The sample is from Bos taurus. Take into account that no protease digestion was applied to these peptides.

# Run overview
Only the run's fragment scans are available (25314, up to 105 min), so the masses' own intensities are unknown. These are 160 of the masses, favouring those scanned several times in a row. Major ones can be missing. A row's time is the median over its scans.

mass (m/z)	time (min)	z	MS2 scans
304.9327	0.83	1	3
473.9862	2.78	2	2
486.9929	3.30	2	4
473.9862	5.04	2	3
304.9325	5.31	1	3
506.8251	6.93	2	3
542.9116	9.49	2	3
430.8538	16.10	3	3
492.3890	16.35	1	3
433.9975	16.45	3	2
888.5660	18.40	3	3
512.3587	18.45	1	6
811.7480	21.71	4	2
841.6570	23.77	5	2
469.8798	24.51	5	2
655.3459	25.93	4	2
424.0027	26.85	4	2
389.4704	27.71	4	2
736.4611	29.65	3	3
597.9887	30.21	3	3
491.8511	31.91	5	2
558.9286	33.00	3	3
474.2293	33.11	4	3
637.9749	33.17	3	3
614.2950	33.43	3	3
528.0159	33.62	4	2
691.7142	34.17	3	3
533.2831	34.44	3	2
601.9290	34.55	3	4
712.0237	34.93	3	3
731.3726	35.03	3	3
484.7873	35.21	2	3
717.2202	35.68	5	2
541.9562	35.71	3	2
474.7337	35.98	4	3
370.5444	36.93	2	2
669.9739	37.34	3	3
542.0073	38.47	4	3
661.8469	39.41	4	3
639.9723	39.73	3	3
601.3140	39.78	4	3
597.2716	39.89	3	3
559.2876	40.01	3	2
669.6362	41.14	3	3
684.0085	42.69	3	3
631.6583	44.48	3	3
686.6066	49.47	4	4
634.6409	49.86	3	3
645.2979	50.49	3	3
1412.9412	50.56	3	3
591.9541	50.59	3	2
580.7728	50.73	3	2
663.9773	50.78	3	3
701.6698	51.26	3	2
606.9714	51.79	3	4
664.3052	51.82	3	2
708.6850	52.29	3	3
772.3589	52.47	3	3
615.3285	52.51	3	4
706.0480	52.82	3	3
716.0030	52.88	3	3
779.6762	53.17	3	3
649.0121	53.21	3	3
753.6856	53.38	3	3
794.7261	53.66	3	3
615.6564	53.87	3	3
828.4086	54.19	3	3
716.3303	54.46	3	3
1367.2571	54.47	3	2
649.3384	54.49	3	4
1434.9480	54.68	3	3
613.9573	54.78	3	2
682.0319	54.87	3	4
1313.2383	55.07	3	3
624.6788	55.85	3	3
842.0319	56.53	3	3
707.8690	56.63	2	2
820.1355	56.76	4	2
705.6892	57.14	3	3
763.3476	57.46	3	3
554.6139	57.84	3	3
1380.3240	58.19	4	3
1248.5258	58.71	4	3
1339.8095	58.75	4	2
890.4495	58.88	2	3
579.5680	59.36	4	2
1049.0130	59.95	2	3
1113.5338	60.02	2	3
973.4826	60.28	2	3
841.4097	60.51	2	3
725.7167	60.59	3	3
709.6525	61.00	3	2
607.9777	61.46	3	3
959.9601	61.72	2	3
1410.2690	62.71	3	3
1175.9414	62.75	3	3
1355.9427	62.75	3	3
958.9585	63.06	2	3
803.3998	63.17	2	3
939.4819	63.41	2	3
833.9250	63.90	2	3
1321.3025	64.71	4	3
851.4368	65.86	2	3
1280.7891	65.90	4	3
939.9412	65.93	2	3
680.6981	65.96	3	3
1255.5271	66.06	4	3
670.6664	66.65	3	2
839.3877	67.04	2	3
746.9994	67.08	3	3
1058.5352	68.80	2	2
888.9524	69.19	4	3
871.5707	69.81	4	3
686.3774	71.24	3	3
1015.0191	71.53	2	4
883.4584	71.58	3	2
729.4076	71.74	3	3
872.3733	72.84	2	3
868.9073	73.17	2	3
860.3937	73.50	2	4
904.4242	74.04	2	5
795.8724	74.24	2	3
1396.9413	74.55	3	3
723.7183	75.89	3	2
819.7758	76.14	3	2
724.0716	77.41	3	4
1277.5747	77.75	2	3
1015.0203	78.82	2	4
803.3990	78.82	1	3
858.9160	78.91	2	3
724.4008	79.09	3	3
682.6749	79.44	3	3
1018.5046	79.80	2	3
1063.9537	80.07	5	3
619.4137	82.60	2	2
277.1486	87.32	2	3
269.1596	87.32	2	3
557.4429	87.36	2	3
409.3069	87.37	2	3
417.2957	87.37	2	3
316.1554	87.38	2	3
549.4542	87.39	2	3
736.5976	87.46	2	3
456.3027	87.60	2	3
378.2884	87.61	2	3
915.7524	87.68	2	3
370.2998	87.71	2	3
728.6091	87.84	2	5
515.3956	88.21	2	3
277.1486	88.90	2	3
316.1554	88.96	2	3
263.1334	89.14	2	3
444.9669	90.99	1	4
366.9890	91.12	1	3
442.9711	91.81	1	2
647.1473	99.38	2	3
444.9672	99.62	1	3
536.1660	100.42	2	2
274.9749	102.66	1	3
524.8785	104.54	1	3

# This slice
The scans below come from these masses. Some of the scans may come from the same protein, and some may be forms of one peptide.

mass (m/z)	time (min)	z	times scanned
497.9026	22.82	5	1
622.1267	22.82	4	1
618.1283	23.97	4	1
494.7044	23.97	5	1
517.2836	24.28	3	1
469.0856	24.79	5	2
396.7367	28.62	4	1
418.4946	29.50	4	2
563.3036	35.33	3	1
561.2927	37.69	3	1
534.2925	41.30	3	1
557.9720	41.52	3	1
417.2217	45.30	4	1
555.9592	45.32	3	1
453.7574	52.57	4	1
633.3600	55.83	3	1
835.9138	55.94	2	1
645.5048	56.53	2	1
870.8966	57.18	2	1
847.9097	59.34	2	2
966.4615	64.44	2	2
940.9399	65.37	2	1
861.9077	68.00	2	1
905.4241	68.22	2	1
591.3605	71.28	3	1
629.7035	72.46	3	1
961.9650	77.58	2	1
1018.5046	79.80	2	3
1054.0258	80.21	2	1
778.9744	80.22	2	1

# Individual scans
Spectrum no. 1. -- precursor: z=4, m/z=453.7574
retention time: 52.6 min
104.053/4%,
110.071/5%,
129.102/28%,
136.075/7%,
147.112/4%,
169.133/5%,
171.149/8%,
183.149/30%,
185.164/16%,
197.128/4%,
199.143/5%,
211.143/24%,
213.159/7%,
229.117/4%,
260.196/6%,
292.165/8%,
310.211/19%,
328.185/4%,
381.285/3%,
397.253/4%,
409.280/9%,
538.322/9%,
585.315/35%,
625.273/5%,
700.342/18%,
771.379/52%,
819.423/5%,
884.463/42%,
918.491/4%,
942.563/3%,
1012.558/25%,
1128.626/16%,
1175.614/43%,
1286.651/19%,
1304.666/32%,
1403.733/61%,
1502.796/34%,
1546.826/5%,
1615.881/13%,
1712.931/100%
Annotated peaks: y15 (1712.931), y12 (1403.733), y7 (771.379), y10 (1175.614), y8 (884.463), y5 (585.315), y13 (1502.796), y11 (1304.666), int. PL-CO (183.149), y1-H2O (129.102), y9 (1012.558), int. PL (211.143), y11-H2O (1286.651), b3 (310.211), y6 (700.342), int. LV-CO (185.164), y14 (1615.881), int. PLVVE (538.322), b4 (409.280), int. YK (292.165), int. VV-CO (171.149), imm(Y) (136.075), int. LV (213.159), y2 (260.196), imm(H) (110.071), int. VV (199.143), a2 (169.133), y1 (147.112), int. VE (229.117), b2 (197.128), y3 (397.253), imm(M) (104.053), int. VVE (328.185), a4 (381.285)
Candidate: VPLVVEYKIADMGHLK (prob. 0.99)

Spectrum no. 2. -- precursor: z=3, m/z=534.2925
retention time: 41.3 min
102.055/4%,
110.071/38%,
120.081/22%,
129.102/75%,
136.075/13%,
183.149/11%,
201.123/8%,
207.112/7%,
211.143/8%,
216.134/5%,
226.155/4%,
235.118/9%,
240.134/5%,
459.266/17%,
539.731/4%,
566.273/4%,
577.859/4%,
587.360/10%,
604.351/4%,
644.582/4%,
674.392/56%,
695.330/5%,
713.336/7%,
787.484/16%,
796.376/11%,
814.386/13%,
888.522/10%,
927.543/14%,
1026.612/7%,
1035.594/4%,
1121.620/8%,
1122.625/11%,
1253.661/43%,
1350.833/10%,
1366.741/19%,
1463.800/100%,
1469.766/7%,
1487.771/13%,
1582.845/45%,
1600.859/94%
Annotated peaks: y13 (1463.800), p (1600.859), y6 (674.392), y11 (1253.661), imm(H) (110.071), imm(F) (120.081), y12 (1366.741), y4 (459.266), y7 (787.484), b7 (814.386), y10 (1122.625), b7-H2O (796.376), int. PI-CO (183.149), y5 (587.360), y8 (888.522), b2 (235.118), int. IS (201.123), int. PI (211.143), b6 (713.336), b13 (1469.766), int. SK (216.134), b6-H2O (695.330), y9 (1035.594), b5 (566.273)
Candidate: HPIMSFTISKNGRL (prob. 0.99)

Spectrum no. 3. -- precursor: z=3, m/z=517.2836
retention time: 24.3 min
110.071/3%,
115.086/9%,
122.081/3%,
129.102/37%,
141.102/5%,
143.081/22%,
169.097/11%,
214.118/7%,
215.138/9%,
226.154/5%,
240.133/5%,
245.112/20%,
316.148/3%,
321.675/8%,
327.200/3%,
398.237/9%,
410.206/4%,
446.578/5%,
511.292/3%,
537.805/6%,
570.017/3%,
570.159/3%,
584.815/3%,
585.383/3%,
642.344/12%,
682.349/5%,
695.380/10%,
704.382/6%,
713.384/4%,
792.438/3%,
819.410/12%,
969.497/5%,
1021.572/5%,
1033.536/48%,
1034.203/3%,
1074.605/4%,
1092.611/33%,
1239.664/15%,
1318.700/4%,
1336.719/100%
Annotated peaks: y14 (1336.719), b2 (143.081), y2 (245.112), y13 (1239.664), y6 (642.344), int. AP (169.097), a2 (115.086), int. APTK (398.237), y6 2+ (321.675), b3 (214.118), y15 2+ (704.382), int. AAP (240.133), int. AP-CO (141.102), y10 (969.497), y14-H2O (1318.700), y7 (713.384), y3 (316.148), int. PTK (327.200), y12 2+ (584.815)
Candidate: AAAPAAKGAQAPTKAPE (prob. 0.99)

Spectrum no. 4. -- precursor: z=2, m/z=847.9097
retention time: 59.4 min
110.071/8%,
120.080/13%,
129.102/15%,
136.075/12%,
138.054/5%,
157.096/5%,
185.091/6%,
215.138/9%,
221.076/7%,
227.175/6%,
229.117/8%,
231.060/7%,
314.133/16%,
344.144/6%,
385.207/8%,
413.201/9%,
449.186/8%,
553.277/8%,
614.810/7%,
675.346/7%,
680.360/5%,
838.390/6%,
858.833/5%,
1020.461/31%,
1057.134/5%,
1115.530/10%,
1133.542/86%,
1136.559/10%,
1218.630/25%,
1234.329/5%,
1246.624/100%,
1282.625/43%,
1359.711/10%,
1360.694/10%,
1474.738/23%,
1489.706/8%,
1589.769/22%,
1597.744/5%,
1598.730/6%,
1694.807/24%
Annotated peaks: b12 (1246.624), b11 (1133.542), b10 (1020.461), a12 (1218.630), p (1694.807), b14 (1474.738), b15 (1589.769), imm(F) (120.080), b13 (1359.711), b11-H2O (1115.530), int. DL (229.117), y4 (449.186), int. DD (231.060), b12-H2O 2+ (614.810), b7 (675.346), y2 (221.076), int. LDD (344.144), b2 (185.091), int. LL (227.175), b13 2+ (680.360), a2 (157.096), y15 (1597.744)
Candidate: PSGTFGKETDLLLDDS (prob. 0.99)

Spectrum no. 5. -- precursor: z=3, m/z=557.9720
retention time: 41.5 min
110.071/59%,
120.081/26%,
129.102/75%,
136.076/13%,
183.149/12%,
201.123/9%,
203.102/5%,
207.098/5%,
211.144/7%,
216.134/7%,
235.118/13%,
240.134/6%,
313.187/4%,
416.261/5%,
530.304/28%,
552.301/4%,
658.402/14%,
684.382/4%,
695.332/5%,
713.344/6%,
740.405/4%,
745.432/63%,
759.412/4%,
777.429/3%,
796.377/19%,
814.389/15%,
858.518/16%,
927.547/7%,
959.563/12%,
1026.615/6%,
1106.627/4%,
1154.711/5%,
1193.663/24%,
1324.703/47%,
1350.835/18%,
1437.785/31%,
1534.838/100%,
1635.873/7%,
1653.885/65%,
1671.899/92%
Relative to scan 2, the neutral mass is about 71.04 Da heavier. Shared peaks include that scan's b2, b6 and b7. Moved by the same mass: scan 2's y4 to 530.304 (y5 here), y5 to 658.402 (y6 here), y6 to 745.432 (y7 here), y7 to 858.518 (y8 here), y8 to 959.563 (y9 here).
Annotated peaks: y14 (1534.838), p (1671.899), y7 (745.432), imm(H) (110.071), y12 (1324.703), y13 (1437.785), y5 (530.304), imm(F) (120.081), y11 (1193.663), b7-H2O (796.377), y8 (858.518), b7 (814.389), y6 (658.402), b2 (235.118), int. PI-CO (183.149), y9 (959.563), int. IS (201.123), int. SK (216.134), int. PI (211.144), b6 (713.344), y4 (416.261), b6-H2O (695.332), y10 (1106.627), p-NH3 3+ (552.301), y14-NH3 2+ (759.412)
Candidate: HPIMSFTISKNGRLA (prob. 0.99)

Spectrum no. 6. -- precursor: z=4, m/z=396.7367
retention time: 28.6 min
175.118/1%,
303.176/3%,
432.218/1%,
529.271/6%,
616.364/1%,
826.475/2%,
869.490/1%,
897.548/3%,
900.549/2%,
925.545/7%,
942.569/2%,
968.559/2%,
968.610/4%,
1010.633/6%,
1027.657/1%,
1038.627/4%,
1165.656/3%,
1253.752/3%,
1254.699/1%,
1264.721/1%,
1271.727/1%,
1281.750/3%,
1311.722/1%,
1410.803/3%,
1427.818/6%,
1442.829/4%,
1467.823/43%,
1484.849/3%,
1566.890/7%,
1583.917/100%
Annotated peaks: p (1583.917), y12-NH3 (1467.823), b8-NH3 (925.545), y11 (1427.818), y4 (529.271), b9-NH3 (1038.627), y2 (303.176), b11 (1281.750), y11-NH3 (1410.803), y12 (1484.849), a11 (1253.752), b8 (942.569), y8 (968.559), y3 (432.218), y10 (1271.727), b11-NH3 (1264.721), y7 (869.490), b5 (616.364), y1 (175.118), y10-NH3 (1254.699)
Candidate: VGRFRVARIPEQR (prob. 0.99)

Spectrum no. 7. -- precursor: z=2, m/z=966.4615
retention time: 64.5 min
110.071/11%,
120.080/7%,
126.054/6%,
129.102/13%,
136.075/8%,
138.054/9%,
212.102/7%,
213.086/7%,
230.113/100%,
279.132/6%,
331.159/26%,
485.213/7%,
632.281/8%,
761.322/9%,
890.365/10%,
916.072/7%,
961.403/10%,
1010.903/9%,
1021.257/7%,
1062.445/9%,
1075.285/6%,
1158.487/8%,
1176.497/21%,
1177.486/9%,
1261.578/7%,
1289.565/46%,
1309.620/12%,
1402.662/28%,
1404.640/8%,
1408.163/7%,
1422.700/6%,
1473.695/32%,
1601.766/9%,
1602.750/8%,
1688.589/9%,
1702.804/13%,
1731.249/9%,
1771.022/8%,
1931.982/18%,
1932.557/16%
Annotated peaks: y2 (230.113), b11 (1289.565), b13 (1473.695), b12 (1402.662), y3 (331.159), b10 (1176.497), b15 (1702.804), imm(H) (110.071), b8 (961.403), b7 (890.365), b6 (761.322), b14 (1601.766), b9 (1062.445), b5 (632.281), b10-H2O (1158.487), y2-NH3 (213.086), b4 (485.213), y2-H2O (212.102), a11 (1261.578), imm(F) (120.080)
Candidate: AFHEFEEATNLLAQTPN (prob. 0.99)

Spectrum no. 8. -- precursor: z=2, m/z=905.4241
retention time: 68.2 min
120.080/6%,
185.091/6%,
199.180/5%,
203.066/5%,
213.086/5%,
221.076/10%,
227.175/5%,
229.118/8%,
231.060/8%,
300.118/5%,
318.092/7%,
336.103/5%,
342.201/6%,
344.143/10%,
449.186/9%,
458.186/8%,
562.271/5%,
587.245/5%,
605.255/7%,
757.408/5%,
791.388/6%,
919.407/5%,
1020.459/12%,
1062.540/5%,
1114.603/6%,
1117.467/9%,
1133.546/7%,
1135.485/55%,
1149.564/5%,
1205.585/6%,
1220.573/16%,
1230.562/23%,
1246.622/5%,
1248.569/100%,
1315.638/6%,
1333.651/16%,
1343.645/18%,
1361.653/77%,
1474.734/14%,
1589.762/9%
Compared with scan 4, the neutral mass is about 115.03 Da heavier. Shared peaks include scan 4's y2 and y4. Moved by the same mass: that scan's b2 to 300.118 (b3 here), b10 to 1135.485 (b11 here), b11 to 1248.569 (b12 here), b12 to 1361.653 (b13 here), b13 to 1474.734 (b14 here).
Annotated peaks: b12 (1248.569), b13 (1361.653), b11 (1135.485), b12-H2O (1230.562), b13-H2O (1343.645), a13 (1333.651), a12 (1220.573), b14 (1474.734), b10 (1020.459), int. LDD (344.143), y2 (221.076), b15 (1589.762), y4 (449.186), b11-H2O (1117.467), int. DD (231.060), int. DL (229.118), b5 (458.186), b6 (605.255), y3-H2O (318.092), a2 (185.091), int. DLL (342.201), y11 (1205.585), imm(F) (120.080), int. LL (227.175), b3 (300.118), int. LL-CO (199.180), b6-H2O (587.245), b2 (213.086), y3 (336.103), b9 (919.407), y5 (562.271), y2-H2O (203.066)
Candidate: DPSGTFGKETDLLLDDS (prob. 0.99)

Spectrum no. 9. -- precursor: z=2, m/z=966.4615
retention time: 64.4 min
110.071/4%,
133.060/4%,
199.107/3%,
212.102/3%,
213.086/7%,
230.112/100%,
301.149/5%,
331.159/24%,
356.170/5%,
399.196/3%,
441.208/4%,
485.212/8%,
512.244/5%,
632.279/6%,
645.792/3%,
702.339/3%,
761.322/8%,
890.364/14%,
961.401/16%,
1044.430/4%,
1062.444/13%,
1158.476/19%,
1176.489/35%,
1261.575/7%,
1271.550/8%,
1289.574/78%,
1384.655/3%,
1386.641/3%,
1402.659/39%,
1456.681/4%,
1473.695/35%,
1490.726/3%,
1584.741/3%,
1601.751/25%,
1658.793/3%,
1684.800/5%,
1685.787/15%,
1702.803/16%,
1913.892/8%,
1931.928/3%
Same precursor as scan 7 and at about the same time. Recurring here: scan 7's b10, b11, b12, b13, b14, b15, y2 and y3.
Annotated peaks: y2 (230.112), b11 (1289.574), b12 (1402.659), b10 (1176.489), b13 (1473.695), b14 (1601.751), y3 (331.159), b10-H2O (1158.476), b8 (961.401), b15 (1702.803), b15-NH3 (1685.787), b7 (890.364), b9 (1062.444), b6 (761.322), b4 (485.212), y2-NH3 (213.086), a11 (1261.575), b5 (632.279), b3 (356.170), int. AQT (301.149), b15-H2O (1684.800), y5-H2O (512.244), imm(H) (110.071), b9-H2O (1044.430), y4-H2O (441.208), b13-NH3 (1456.681), y1 (133.060), b12-H2O (1384.655), y2-H2O (212.102), int. TP (199.107)
Candidate: AFHEFEEATNLLAQTPN (prob. 0.99)

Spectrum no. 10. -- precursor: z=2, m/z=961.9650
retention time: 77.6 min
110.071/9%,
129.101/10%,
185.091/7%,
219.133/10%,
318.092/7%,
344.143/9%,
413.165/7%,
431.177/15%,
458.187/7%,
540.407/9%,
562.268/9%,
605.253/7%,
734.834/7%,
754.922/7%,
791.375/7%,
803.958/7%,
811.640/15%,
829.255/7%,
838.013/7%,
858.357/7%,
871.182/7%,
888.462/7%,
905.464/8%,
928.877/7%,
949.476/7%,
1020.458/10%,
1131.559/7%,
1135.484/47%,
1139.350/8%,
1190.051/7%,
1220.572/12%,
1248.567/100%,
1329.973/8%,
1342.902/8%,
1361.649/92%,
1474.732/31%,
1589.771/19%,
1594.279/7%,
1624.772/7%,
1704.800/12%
Compared with scan 8, this peptide measures about 113.08 Da heavier. Shared peaks include that scan's b5, b6, b10, b11, b12, b13, b14 and b15. Moved by the same mass: that scan's y4 to 562.268 (y5 here).
Annotated peaks: b12 (1248.567), b13 (1361.649), b11 (1135.484), b14 (1474.732), b15 (1589.771), y4-H2O (431.177), b16 (1704.800), a12 (1220.572), b10 (1020.458), y2 (219.133), int. LDD (344.143), y5 (562.268), b5 (458.187), b6 (605.253), int. DDS (318.092), a2 (185.091)
Candidate: DPSGTFGKETDLLLDDSL (prob. 0.99)

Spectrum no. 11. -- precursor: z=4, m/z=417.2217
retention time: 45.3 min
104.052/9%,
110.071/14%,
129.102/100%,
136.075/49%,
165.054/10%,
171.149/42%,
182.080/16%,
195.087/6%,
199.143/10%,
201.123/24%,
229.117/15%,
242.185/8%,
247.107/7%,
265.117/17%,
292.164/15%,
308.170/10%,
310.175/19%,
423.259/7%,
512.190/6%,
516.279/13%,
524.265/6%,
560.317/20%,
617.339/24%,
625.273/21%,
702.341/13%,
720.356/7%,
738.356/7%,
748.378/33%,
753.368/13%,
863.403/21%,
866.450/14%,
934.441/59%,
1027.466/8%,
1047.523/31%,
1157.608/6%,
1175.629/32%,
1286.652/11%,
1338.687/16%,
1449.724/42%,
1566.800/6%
Annotated peaks: y8 (934.441), imm(Y) (136.075), a2 (171.149), y12-H2O (1449.724), y6 (748.378), y10 (1175.629), y9 (1047.523), int. VE-CO (201.123), y5 (617.339), y7 (863.403), y4 (560.317), y2 (310.175), y11 (1338.687), y1 (182.080), int. VE (229.117), y2-H2O (292.164), imm(H) (110.071), b2 (199.143), int. GHL (308.170), imm(M) (104.052), int. KI (242.185), y3 (423.259), int. GH (195.087), y10-H2O (1157.608), y13 (1566.800), y9 2+ (524.265)
Candidate: VVEYKIADMGHLKY (prob. 0.99)

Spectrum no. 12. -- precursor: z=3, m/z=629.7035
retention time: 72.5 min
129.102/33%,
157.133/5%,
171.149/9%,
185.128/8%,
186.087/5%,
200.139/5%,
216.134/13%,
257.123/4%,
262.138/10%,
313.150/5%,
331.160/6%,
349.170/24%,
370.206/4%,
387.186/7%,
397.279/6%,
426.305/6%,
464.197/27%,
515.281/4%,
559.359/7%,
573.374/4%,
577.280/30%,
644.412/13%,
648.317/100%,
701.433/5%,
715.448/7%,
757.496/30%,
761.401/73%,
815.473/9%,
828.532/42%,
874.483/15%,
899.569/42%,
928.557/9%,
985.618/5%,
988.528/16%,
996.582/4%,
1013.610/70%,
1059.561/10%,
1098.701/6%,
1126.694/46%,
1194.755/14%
Annotated peaks: y6 (648.317), y7 (761.401), b10 (1013.610), b11 (1126.694), b8 (828.532), b9 (899.569), y5 (577.280), b7 (757.496), y4 (464.197), y3 (349.170), y9 (988.528), y8 (874.483), b6 (644.412), int. SK (216.134), y10 (1059.561), y2 (262.138), a2 (171.149), int. AL (185.128), int. AIDS (387.186), a11 (1098.701), b4 (426.305), y3-H2O (331.160), int. AN (186.087), int. AL-CO (157.133), a10 (985.618), int. AAN (257.123), b5 (573.374), b10-NH3 (996.582), int. LAAN (370.206)
Candidate: VVKVFALAANLIAIDSKD (prob. 0.99)

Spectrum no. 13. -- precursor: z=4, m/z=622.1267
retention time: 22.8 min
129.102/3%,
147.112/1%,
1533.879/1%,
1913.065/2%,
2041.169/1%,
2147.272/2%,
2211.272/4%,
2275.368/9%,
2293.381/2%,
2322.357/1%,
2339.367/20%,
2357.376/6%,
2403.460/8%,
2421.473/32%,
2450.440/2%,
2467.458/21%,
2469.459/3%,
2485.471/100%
Annotated peaks: p (2485.471), b19 (2339.367), b19-CH4SO (2275.368), b18 (2211.272), y1-H2O (129.102), b18-CH4SO (2147.272), b15 (1913.065), b12 (1533.879), b19-NH3 (2322.357), b16 (2041.169), y1 (147.112)
Candidate: PKFLRNM[+15.9949]RFAKKHNKKGLKK (prob. 0.90)

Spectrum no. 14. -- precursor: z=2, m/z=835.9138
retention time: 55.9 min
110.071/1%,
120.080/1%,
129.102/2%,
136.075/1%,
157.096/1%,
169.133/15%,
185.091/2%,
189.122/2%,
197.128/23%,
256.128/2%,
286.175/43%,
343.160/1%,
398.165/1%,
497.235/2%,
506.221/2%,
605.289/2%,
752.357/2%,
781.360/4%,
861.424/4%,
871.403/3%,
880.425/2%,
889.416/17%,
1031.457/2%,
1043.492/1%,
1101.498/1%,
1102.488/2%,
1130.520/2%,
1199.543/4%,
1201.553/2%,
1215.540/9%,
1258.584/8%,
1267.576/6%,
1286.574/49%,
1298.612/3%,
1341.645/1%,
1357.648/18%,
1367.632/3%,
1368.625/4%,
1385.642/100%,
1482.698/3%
Annotated peaks: b13 (1385.642), b12 (1286.574), y3 (286.175), int. VP (197.128), a13 (1357.648), b8 (889.416), int. VP-CO (169.133), b11 (1215.540), a12 (1258.584), b13-NH3 (1368.625), a8 (861.424), b14 (1482.698), b8-H2O (871.403), b13-H2O (1367.632), b2 (185.091), y2 (189.122), b7 (752.357), b3 (256.128), b6 (605.289), b5 (506.221), int. SYVF (497.235), a2 (157.096), b4 (343.160), int. PDNA (398.165), imm(H) (110.071), imm(Y) (136.075), b10 (1101.498), imm(F) (120.080)
Candidate: SPASYVFHPDNAVPVA (prob. 0.99)

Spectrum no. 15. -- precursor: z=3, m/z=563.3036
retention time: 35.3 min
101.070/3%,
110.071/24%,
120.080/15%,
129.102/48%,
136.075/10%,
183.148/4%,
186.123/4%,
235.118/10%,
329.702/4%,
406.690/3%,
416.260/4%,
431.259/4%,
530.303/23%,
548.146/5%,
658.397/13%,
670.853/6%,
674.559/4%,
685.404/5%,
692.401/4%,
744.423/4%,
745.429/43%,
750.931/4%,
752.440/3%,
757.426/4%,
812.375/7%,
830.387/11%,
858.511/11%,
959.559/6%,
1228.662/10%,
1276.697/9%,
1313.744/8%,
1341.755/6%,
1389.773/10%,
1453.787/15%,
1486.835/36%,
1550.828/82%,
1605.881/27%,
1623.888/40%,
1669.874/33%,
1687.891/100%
Compared with scan 5, the neutral mass is about 15.99 Da heavier. Shared peaks include that scan's b2, y4, y5, y6, y7, y8 and y9. Moved by the same mass: that scan's b7 to 830.387, y13 to 1453.787, y14 to 1550.828.
Annotated peaks: p (1687.891), y14 (1550.828), y7 (745.429), y14-CH4SO (1486.835), imm(H) (110.071), y5 (530.303), imm(F) (120.080), y13 (1453.787), y6 (658.397), y8 (858.511), b7 (830.387), y13-CH4SO (1389.773), b2 (235.118), y12-CH4SO (1276.697), b7-H2O (812.375), y12 2+ (670.853), y9 (959.559), y6 2+ (329.702), y4 (416.260), b7-H2O 2+ (406.690)
Candidate: HPIM[+15.9949]SFTISKNGRLA (prob. 0.99)

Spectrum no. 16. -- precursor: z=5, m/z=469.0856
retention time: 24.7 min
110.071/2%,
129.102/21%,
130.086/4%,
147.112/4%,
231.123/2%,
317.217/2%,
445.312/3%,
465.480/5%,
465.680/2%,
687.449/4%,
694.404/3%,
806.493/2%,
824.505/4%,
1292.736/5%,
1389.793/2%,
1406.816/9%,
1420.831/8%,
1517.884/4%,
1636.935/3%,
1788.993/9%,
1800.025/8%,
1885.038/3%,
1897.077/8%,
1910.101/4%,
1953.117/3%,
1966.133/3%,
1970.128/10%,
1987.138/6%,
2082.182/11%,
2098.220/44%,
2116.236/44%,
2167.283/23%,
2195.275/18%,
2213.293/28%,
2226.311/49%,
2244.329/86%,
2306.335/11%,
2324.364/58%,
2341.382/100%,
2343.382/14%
Relative to scan 13, the neutral mass is about 144.09 Da lighter. The peaks in common include that scan's y1. Moved by the same mass: that scan's b12 to 1389.793 (b11 here), b16 to 1897.077 (b15 here), b19 to 2195.275 (b18 here).
Annotated peaks: p (2341.382), y18 (2244.329), y17 (2116.236), a18 (2167.283), y1-H2O (129.102), b18 (2195.275), b17 (2082.182), b15 (1897.077), p-H2O 5+ (465.480), y1-NH3 (130.086), y1 (147.112), y6 (687.449), b12 (1517.884), y7 (824.505), b13-H2O (1636.935), y4 (445.312), b11 (1389.793), y3 (317.217), p-NH3 5+ (465.680), imm(H) (110.071)
Candidate: PKFLRNMRFAKKHNKKGLK (prob. 0.99)

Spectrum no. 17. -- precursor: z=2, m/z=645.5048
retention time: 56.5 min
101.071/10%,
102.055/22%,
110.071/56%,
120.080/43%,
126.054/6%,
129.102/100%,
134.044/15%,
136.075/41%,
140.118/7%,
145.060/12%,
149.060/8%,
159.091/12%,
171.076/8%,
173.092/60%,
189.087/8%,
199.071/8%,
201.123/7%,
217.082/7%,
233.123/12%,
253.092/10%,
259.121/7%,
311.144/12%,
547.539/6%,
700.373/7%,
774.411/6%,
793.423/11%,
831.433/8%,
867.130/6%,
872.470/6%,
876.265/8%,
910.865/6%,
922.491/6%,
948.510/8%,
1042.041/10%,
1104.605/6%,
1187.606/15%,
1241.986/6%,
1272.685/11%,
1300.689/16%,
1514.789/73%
Annotated peaks: nothing assigned
Candidate: no reliable match

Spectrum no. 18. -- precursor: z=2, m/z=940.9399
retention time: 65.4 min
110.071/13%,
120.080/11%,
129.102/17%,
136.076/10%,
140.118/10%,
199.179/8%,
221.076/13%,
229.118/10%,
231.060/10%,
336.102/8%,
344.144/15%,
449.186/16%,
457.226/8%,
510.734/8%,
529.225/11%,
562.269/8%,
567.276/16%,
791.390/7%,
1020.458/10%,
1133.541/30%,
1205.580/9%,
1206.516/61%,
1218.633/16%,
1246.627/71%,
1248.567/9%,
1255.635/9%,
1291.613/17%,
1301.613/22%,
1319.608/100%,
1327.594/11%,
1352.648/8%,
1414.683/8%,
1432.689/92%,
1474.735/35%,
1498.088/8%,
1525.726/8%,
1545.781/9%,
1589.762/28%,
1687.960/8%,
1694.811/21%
Against scan 8, the neutral mass is about 71.03 Da heavier. Shared peaks include that scan's y2, y3, y4, y5 and y11. Shifted by that mass: scan 8's b5 to 529.225 (b6 here), b11 to 1206.516 (b12 here), b12 to 1319.608 (b13 here), b13 to 1432.689 (b14 here), b14 to 1545.781 (b15 here).
Annotated peaks: b13 (1319.608), b14 (1432.689), b12 (1206.516), b13-H2O (1301.613), y16 (1694.811), a13 (1291.613), y4 (449.186), int. LDD (344.144), y2 (221.076), b6 (529.225), imm(F) (120.080), int. DD (231.060), y9 (1020.458), int. DL (229.118), b15 (1545.781), y11 (1205.580), y3 (336.102), b14-H2O (1414.683), y12 (1352.648), y5 (562.269), int. LLDD (457.226)
Candidate: ADPSGTFGKETDLLLDDS (prob. 0.99)

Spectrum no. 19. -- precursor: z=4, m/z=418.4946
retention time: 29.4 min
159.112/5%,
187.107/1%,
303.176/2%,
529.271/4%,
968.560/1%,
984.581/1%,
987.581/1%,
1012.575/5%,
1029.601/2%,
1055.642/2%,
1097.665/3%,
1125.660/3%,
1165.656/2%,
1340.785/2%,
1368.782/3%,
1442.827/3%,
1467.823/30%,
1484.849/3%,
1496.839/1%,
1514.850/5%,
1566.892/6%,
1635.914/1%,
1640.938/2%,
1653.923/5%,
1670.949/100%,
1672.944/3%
Against scan 6, the neutral mass is about 87.03 Da heavier. The peaks in common include scan 6's y2, y4, y8 and y12. Moved by the same mass: that scan's b8 to 1029.601 (b9 here), b11 to 1368.782 (b12 here).
Annotated peaks: p (1670.949), y12-NH3 (1467.823), y13-NH3 (1566.892), b9-NH3 (1012.575), a2 (159.112), y4 (529.271), b12 (1368.782), y12 (1484.849), b10-NH3 (1125.660), a12 (1340.785), b9 (1029.601), y2 (303.176), y8 (968.560), b13 (1496.839), b2 (187.107)
Candidate: SVGRFRVARIPEQR (prob. 0.90)

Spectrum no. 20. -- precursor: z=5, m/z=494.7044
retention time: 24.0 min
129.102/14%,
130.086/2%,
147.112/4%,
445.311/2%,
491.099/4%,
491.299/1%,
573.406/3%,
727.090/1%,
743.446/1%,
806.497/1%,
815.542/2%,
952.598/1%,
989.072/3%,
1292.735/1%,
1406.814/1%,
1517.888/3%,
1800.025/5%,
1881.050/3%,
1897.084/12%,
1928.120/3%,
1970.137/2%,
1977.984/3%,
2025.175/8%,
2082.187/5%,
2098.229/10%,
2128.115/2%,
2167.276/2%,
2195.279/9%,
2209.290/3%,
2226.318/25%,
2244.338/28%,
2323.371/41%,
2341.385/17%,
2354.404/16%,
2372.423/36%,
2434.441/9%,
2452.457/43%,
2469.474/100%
Against scan 13, the neutral mass is about 15.99 Da lighter. The peaks in common include that scan's y1. Moved by the same mass: that scan's b12 to 1517.888, b15 to 1897.084, b16 to 2025.175, b18 to 2195.279, b19 to 2323.371.
Annotated peaks: p (2469.474), b19 (2323.371), y19 (2372.423), y18 (2244.338), y1-H2O (129.102), b15 (1897.084), b18 (2195.279), b16 (2025.175), b17 (2082.187), y1 (147.112), p-H2O 5+ (491.099), b12 (1517.888), y5 (573.406), y4 (445.311), y1-NH3 (130.086), a18 (2167.276), y7 (815.542), p-NH3 5+ (491.299), y8 (952.598)
Candidate: PKFLRNMRFAKKHNKKGLKK (prob. 0.90)

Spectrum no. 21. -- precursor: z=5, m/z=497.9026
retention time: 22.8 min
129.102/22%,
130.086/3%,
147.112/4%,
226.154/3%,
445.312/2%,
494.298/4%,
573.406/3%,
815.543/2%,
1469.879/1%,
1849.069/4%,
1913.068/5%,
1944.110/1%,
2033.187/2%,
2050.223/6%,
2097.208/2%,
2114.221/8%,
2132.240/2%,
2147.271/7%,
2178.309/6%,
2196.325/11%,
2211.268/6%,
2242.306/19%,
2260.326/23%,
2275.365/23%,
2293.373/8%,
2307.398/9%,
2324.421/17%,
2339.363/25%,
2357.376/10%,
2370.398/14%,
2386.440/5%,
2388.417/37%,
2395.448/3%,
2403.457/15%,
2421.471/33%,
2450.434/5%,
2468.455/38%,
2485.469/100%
Same neutral mass as scan 13, at another charge and at about the same time. Recurring here: that scan's b15, b18, b19 and y1.
Annotated peaks: p (2485.469), y19 (2388.417), b19 (2339.363), y18 (2260.326), b19-CH4SO (2275.365), y1-H2O (129.102), y19-CH4SO (2324.421), y18-CH4SO (2196.325), b18-CH4SO (2147.271), b18 (2211.268), b15 (1913.068), y1 (147.112), p-H2O 5+ (494.298), b15-CH4SO (1849.069), y5 (573.406), b2 (226.154), y1-NH3 (130.086), y4 (445.312), y7 (815.543), b12-CH4SO (1469.879)
Candidate: PKFLRNM[+15.9949]RFAKKHNKKGLKK (prob. 0.90)

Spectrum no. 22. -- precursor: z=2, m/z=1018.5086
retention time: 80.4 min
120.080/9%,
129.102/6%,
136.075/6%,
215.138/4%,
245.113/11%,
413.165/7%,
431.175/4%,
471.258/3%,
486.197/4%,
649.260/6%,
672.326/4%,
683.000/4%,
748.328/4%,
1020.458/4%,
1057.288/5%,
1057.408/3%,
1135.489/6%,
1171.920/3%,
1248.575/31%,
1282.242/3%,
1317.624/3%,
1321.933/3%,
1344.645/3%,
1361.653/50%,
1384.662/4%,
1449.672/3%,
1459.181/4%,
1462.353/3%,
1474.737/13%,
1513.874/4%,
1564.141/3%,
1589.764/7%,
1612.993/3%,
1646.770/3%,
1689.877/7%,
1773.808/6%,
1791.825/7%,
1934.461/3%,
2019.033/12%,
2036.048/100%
Relative to scan 10, this peptide measures about 113.09 Da heavier. Shared peaks include scan 10's b10, b11, b12, b13, b14 and b15.
Annotated peaks: b13 (1361.653), b12 (1248.575), b14 (1474.737), imm(F) (120.080), b17 (1791.825), b15 (1589.764), b11 (1135.489), b17-H2O (1773.808), b10 (1020.458), int. LDDS (431.175), b13-H2O 2+ (672.326)
Candidate: DPSGTFGKETDLLLDDSLL (prob. 0.90)

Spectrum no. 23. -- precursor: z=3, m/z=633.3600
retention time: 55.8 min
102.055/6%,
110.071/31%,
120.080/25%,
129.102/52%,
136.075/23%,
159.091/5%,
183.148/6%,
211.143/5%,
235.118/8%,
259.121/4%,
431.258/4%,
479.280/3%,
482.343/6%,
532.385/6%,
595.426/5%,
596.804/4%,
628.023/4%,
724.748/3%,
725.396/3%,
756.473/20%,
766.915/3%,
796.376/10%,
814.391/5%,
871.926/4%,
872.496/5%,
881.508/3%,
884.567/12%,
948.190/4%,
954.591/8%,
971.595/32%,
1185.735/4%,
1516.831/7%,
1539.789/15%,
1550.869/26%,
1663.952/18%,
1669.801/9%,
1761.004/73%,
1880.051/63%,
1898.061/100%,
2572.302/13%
Against scan 5, this peptide measures about 226.16 Da heavier. Recurring here: scan 5's b2 and b7. Moved by the same mass: that scan's y5 to 756.473 (y7 here), y6 to 884.567 (y8 here), y7 to 971.595 (y9 here), y9 to 1185.735 (y11 here), y12 to 1550.869 (y14 here).
Annotated peaks: p (1898.061), y16 (1761.004), y9 (971.595), imm(H) (110.071), y14 (1550.869), imm(F) (120.080), y7 (756.473), y15 (1663.952), y8 (884.567), b7-H2O (796.376), b2 (235.118), int. PI-CO (183.148), int. PI (211.143), b7 (814.391), y16-NH3 2+ (872.496), y11 (1185.735)
Candidate: HPIMSFTISKNGRLALL (prob. 0.99)

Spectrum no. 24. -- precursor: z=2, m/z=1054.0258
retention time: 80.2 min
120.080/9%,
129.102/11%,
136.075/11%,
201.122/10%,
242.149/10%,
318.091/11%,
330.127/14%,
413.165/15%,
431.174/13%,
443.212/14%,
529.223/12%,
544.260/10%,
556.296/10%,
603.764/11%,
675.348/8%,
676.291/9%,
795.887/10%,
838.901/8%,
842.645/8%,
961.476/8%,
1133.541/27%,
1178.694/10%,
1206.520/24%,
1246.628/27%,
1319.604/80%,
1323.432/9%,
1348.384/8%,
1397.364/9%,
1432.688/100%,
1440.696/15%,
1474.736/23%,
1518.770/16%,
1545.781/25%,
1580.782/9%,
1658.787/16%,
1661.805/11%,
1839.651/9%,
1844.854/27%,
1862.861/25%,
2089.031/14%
Relative to scan 22, this peptide measures about 71.03 Da heavier. Shifted by that mass: scan 22's b11 to 1206.520 (b12 here), b12 to 1319.604 (b13 here), b13 to 1432.688 (b14 here), b14 to 1545.781 (b15 here), b17 to 1862.861 (b18 here).
Annotated peaks: b14 (1432.688), b13 (1319.604), y11 (1246.628), b18-H2O (1844.854), b15 (1545.781), b18 (1862.861), b12 (1206.520), int. LDDS (431.174), b6 (529.223), b12 2+ (603.764), int. DDS (318.091), int. SL (201.122), y5-H2O (544.260), imm(F) (120.080), b7 (676.291), y6 (675.348)
Candidate: ADPSGTFGKETDLLLDDSLL (prob. 0.90)

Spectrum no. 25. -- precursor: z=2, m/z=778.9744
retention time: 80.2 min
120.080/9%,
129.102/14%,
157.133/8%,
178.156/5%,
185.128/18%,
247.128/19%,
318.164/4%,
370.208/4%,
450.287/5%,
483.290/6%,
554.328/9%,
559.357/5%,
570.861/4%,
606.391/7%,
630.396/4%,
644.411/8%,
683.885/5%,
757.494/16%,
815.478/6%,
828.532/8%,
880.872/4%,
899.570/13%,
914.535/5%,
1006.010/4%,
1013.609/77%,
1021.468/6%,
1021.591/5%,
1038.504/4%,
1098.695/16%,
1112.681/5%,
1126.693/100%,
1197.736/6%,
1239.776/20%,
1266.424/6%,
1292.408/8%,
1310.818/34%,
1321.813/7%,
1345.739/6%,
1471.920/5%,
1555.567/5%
Compared with scan 12, the neutral mass is about 330.15 Da lighter. Shared peaks include scan 12's b6, b7, b8, b9, b10 and b11. Moved by the same mass: scan 12's y5 to 247.128 (y2 here), y6 to 318.164 (y3 here).
Annotated peaks: b11 (1126.693), b10 (1013.609), b13 (1310.818), b12 (1239.776), y2 (247.128), int. AL (185.128), a11 (1098.695), b7 (757.494), b9 (899.570), imm(F) (120.080), b8 (828.532), int. AL-CO (157.133), b6 (644.411), b9 2+ (450.287), int. LAAN (370.208), y3 (318.164)
Candidate: VVKVFALAANLIAID (prob. 0.99)

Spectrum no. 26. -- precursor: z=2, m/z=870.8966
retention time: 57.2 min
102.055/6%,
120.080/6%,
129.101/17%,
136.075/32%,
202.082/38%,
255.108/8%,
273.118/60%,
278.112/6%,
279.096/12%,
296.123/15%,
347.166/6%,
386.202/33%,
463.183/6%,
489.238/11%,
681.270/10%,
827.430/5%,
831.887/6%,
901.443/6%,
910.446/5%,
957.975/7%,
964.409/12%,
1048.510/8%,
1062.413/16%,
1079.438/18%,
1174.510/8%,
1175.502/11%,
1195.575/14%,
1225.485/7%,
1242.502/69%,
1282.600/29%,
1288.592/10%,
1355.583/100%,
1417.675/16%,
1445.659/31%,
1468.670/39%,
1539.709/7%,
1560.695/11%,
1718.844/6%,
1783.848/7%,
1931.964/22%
Annotated peaks: y10 (1355.583), y9 (1242.502), b3 (273.118), y11 (1468.670), b2 (202.082), b4 (386.202), imm(Y) (136.075), b12 (1445.659), b11 (1282.600), y8 (1079.438), y8-NH3 (1062.413), a12 (1417.675), y2 (296.123), b10 (1195.575), y2-NH3 (279.096), y7 (964.409), b9 (1048.510), b3-H2O (255.108), y9-NH3 (1225.485), y12 (1539.709), imm(F) (120.080), y2-H2O (278.112)
Candidate: NSAIIYDRDFSYNY (prob. 0.99)

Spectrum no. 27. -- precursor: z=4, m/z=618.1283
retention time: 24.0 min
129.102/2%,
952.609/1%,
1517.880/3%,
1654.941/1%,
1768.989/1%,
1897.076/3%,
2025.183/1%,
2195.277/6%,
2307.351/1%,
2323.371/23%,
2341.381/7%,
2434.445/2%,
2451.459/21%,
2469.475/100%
Same neutral mass as scan 20, at another charge and at about the same time. Shared peaks include that scan's b12, b15, b16, b18, b19 and y8.
Annotated peaks: p (2469.475), b19 (2323.371), b18 (2195.277), b12 (1517.880), b15 (1897.076), y1-H2O (129.102), b13 (1654.941), b16 (2025.183), y8 (952.609), b14 (1768.989)
Candidate: PKFLRNMRFAKKHNKKGLKK (prob. 0.90)

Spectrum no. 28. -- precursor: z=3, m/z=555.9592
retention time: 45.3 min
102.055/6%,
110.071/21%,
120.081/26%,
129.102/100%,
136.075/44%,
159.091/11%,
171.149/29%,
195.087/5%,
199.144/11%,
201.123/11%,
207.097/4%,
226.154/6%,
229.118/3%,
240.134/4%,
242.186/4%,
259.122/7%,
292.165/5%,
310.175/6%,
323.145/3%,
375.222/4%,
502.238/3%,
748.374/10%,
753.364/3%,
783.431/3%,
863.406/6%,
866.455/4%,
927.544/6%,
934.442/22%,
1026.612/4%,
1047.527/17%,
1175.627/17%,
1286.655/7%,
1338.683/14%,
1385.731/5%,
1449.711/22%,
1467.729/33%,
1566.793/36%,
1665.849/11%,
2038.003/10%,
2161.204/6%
Same neutral mass as scan 11, at another charge and at about the same time. Recurring here: that scan's y2, y6, y7, y8, y9, y10, y11 and y13.
Annotated peaks: imm(Y) (136.075), y13 (1566.793), y12 (1467.729), a2 (171.149), y12-H2O (1449.711), y8 (934.442), imm(H) (110.071), y9 (1047.527), y10 (1175.627), y11 (1338.683), int. VE-CO (201.123), b2 (199.144), y6 (748.374), y2 (310.175), y7 (863.406), imm(E) (102.055), int. GH (195.087), y2-H2O (292.165), int. KI (242.186), int. VE (229.118)
Candidate: VVEYKIADMGHLKY (prob. 0.99)

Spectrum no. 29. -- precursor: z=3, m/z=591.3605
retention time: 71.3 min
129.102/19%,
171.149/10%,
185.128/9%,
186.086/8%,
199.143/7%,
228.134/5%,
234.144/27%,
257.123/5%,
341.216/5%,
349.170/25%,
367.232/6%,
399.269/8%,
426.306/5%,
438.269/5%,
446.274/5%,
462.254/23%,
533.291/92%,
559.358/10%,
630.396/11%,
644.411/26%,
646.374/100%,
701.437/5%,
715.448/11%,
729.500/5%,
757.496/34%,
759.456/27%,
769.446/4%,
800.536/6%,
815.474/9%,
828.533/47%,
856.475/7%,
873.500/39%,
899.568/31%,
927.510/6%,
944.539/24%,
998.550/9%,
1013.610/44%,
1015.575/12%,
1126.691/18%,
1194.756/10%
Against scan 12, this peptide measures about 115.03 Da lighter. The peaks in common include scan 12's b4, b6, b7, b8, b9, b10 and b11. Shifted by that mass: that scan's y3 to 234.144 (y2 here), y4 to 349.170 (y3 here), y5 to 462.254 (y4 here), y6 to 533.291 (y5 here), y7 to 646.374 (y6 here).
Annotated peaks: y6 (646.374), y5 (533.291), b8 (828.533), b10 (1013.610), y8 (873.500), b7 (757.496), b9 (899.568), y7 (759.456), y2 (234.144), b6 (644.411), y3 (349.170), y9 (944.539), y4 (462.254), y1-H2O (129.102), b11 (1126.691), y10 (1015.575), a2 (171.149), int. AL (185.128), y10-NH3 (998.550), int. AN (186.086), y8-NH3 (856.475), b2 (199.143), y9-NH3 (927.510), a8 (800.536), int. KVFA (446.274), a7 (729.500), b4 (426.306), int. AAN (257.123), int. NL (228.134), int. NLI (341.216)
Candidate: VVKVFALAANLIAIDSK (prob. 0.99)

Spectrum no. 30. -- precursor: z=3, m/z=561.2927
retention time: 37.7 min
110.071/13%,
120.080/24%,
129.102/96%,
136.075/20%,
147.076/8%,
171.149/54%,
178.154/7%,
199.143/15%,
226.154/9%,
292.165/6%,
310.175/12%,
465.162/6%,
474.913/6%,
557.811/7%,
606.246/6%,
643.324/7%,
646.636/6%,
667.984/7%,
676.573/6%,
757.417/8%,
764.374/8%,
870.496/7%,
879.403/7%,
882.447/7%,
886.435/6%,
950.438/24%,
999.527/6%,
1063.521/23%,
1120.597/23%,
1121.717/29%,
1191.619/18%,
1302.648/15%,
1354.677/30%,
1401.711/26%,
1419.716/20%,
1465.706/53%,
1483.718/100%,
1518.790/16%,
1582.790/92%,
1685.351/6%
Compared with scan 11, the neutral mass is about 16.00 Da heavier. The peaks in common include scan 11's b2 and y2. Moved by the same mass: that scan's y6 to 764.374, y7 to 879.403, y8 to 950.438, y9 to 1063.521, y10 to 1191.619.
Annotated peaks: y12 (1483.718), y13 (1582.790), a2 (171.149), y12-H2O (1465.706), y11 (1354.677), y8 (950.438), y9 (1063.521), y12-CH4SO (1419.716), imm(Y) (136.075), y10 (1191.619), y13-CH4SO (1518.790), b2 (199.143), imm(H) (110.071), y2 (310.175), y2-NH3 2+ (147.076), y6 (764.374), y7 (879.403), y2-H2O (292.165), y9-CH4SO (999.527), y8-CH4SO (886.435)
Candidate: VVEYKIADM[+15.9949]GHLKY (prob. 0.99)

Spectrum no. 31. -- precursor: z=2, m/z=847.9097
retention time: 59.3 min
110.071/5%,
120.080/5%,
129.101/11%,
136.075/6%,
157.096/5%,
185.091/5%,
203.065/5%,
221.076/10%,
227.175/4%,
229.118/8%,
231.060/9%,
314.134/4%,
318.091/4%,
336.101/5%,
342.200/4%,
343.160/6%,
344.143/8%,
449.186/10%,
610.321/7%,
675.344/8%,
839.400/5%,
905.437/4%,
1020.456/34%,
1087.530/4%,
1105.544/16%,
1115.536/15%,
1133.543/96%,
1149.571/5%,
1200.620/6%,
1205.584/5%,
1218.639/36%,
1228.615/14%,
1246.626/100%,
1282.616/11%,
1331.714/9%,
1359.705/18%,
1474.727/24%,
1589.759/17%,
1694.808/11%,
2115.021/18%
Same precursor as scan 4 and at about the same time. Recurring here: scan 4's b10, b11, b12, b13, b14, b15, y2 and y4.
Annotated peaks: b12 (1246.626), b11 (1133.543), b10 (1020.456), b14 (1474.727), b13 (1359.705), b15 (1589.759), a11 (1105.544), b11-H2O (1115.536), b12-H2O (1228.615), p (1694.808), y2 (221.076), y4 (449.186), int. DD (231.060), a13 (1331.714), int. DL (229.118), b7 (675.344), int. LDD (344.143), b4 (343.160), y2-H2O (203.065), b2 (185.091), p-NH3 2+ (839.400), a2 (157.096), y3 (336.101), imm(F) (120.080), y11 (1205.584), int. DLL (342.200), b9 (905.437), y3-H2O (318.091), int. LL (227.175)
Candidate: PSGTFGKETDLLLDDS (prob. 0.99)

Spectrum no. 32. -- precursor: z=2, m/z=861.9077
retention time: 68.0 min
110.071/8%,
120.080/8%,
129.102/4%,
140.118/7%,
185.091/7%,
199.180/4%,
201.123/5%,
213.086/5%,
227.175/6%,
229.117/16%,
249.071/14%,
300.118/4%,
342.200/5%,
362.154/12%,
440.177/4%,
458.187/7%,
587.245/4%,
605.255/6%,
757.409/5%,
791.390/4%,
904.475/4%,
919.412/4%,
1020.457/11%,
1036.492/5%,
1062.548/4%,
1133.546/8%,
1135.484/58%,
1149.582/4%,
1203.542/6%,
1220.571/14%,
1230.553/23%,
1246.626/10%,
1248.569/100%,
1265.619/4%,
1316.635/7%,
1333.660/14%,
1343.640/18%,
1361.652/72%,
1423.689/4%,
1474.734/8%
Relative to scan 8, the neutral mass is about 87.03 Da lighter. Shared peaks include that scan's b5, b6, b9, b10, b11, b12, b13 and b14. Moved by the same mass: scan 8's y3 to 249.071 (y2 here), y4 to 362.154 (y3 here).
Annotated peaks: b12 (1248.569), b13 (1361.652), b11 (1135.484), b12-H2O (1230.553), b13-H2O (1343.640), int. DL (229.117), a12 (1220.571), a13 (1333.660), y2 (249.071), y3 (362.154), b10 (1020.457), b14 (1474.734), imm(F) (120.080), b5 (458.187), a2 (185.091), b6 (605.255), int. LL (227.175), b2 (213.086), int. DL-CO (201.123), int. DLL (342.200), y11 (1265.619), int. LL-CO (199.180), y13 (1423.689), b9 (919.412), b6-H2O (587.245), b3 (300.118), b5-H2O (440.177)
Candidate: DPSGTFGKETDLLLDD (prob. 0.99)

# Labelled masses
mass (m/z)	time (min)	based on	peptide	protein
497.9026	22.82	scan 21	PKFLRNM[+15.9949]RFAKKHNKKGLKK	RPL29
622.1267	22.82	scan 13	PKFLRNM[+15.9949]RFAKKHNKKGLKK	RPL29
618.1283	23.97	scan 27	PKFLRNMRFAKKHNKKGLKK	RPL29
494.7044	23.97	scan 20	PKFLRNMRFAKKHNKKGLKK	RPL29
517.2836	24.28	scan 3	AAAPAAKGAQAPTKAPE	RPL29
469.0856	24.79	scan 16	PKFLRNMRFAKKHNKKGLK	RPL29
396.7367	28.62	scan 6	VGRFRVARIPEQR	RELT
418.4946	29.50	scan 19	SVGRFRVARIPEQR	RELT
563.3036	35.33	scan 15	HPIM[+15.9949]SFTISKNGRLA	WDR26
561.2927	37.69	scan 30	VVEYKIADM[+15.9949]GHLKY	PCNA
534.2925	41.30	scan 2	HPIMSFTISKNGRL	WDR26
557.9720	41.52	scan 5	HPIMSFTISKNGRLA	WDR26
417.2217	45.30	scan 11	VVEYKIADMGHLKY	PCNA
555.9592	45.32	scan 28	VVEYKIADMGHLKY	PCNA
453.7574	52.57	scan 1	VPLVVEYKIADMGHLK	PCNA
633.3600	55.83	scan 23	HPIMSFTISKNGRLALL	WDR26
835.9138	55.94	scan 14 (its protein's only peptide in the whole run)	SPASYVFHPDNAVPVA	CTDSP1 (rests on one peptide)
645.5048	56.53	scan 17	unlabelled	-
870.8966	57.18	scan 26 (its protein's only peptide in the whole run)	NSAIIYDRDFSYNY	RRM1 (rests on one peptide)
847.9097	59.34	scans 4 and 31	PSGTFGKETDLLLDDS	PRDX5
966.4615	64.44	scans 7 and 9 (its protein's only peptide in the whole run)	AFHEFEEATNLLAQTPN	YIPF2 (rests on one peptide)
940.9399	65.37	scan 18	ADPSGTFGKETDLLLDDS	PRDX5
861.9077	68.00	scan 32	DPSGTFGKETDLLLDD	PRDX5
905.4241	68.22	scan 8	DPSGTFGKETDLLLDDS	PRDX5
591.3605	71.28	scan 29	VVKVFALAANLIAIDSK	C3
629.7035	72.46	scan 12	VVKVFALAANLIAIDSKD	C3
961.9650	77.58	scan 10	DPSGTFGKETDLLLDDSL	PRDX5
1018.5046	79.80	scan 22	DPSGTFGKETDLLLDDSLL	PRDX5
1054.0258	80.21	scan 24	ADPSGTFGKETDLLLDDSLL	PRDX5
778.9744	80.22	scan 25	VVKVFALAANLIAID	C3

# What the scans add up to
- Scans 1, 11, 28 and 30: 2 peptides of Proliferating cell nuclear antigen (PCNA, Q3ZBW4). These scans cover residues 233-249 of its 261 residues.
- Scans 2, 5, 15 and 23: 3 peptides of WD repeat-containing protein 26 (WDR26, A0AAA9S7S4). These scans cover residues 635-651 of its 769 residues.
- Scans 3, 13, 16, 20, 21 and 27: 3 peptides of Large ribosomal subunit protein eL29 (RPL29, Q58DW3). These scans cover residues 37-56 and 136-152 of its 152 residues.
- Scans 4, 8, 10, 18, 22, 24, 31 and 32: 7 peptides of Peroxiredoxin-5, mitochondrial (PRDX5, Q9BGI1). These scans cover residues 156-175 of its 219 residues.
- Scans 6 and 19: 2 peptides of Tumor necrosis factor receptor superfamily member 19L (RELT, F1N3F7). These scans cover residues 346-359 of its 430 residues.
- Scans 12, 25 and 29: 3 peptides of Complement C3 (C3, Q2UVX4). These scans cover residues 1081-1098 of its 1661 residues.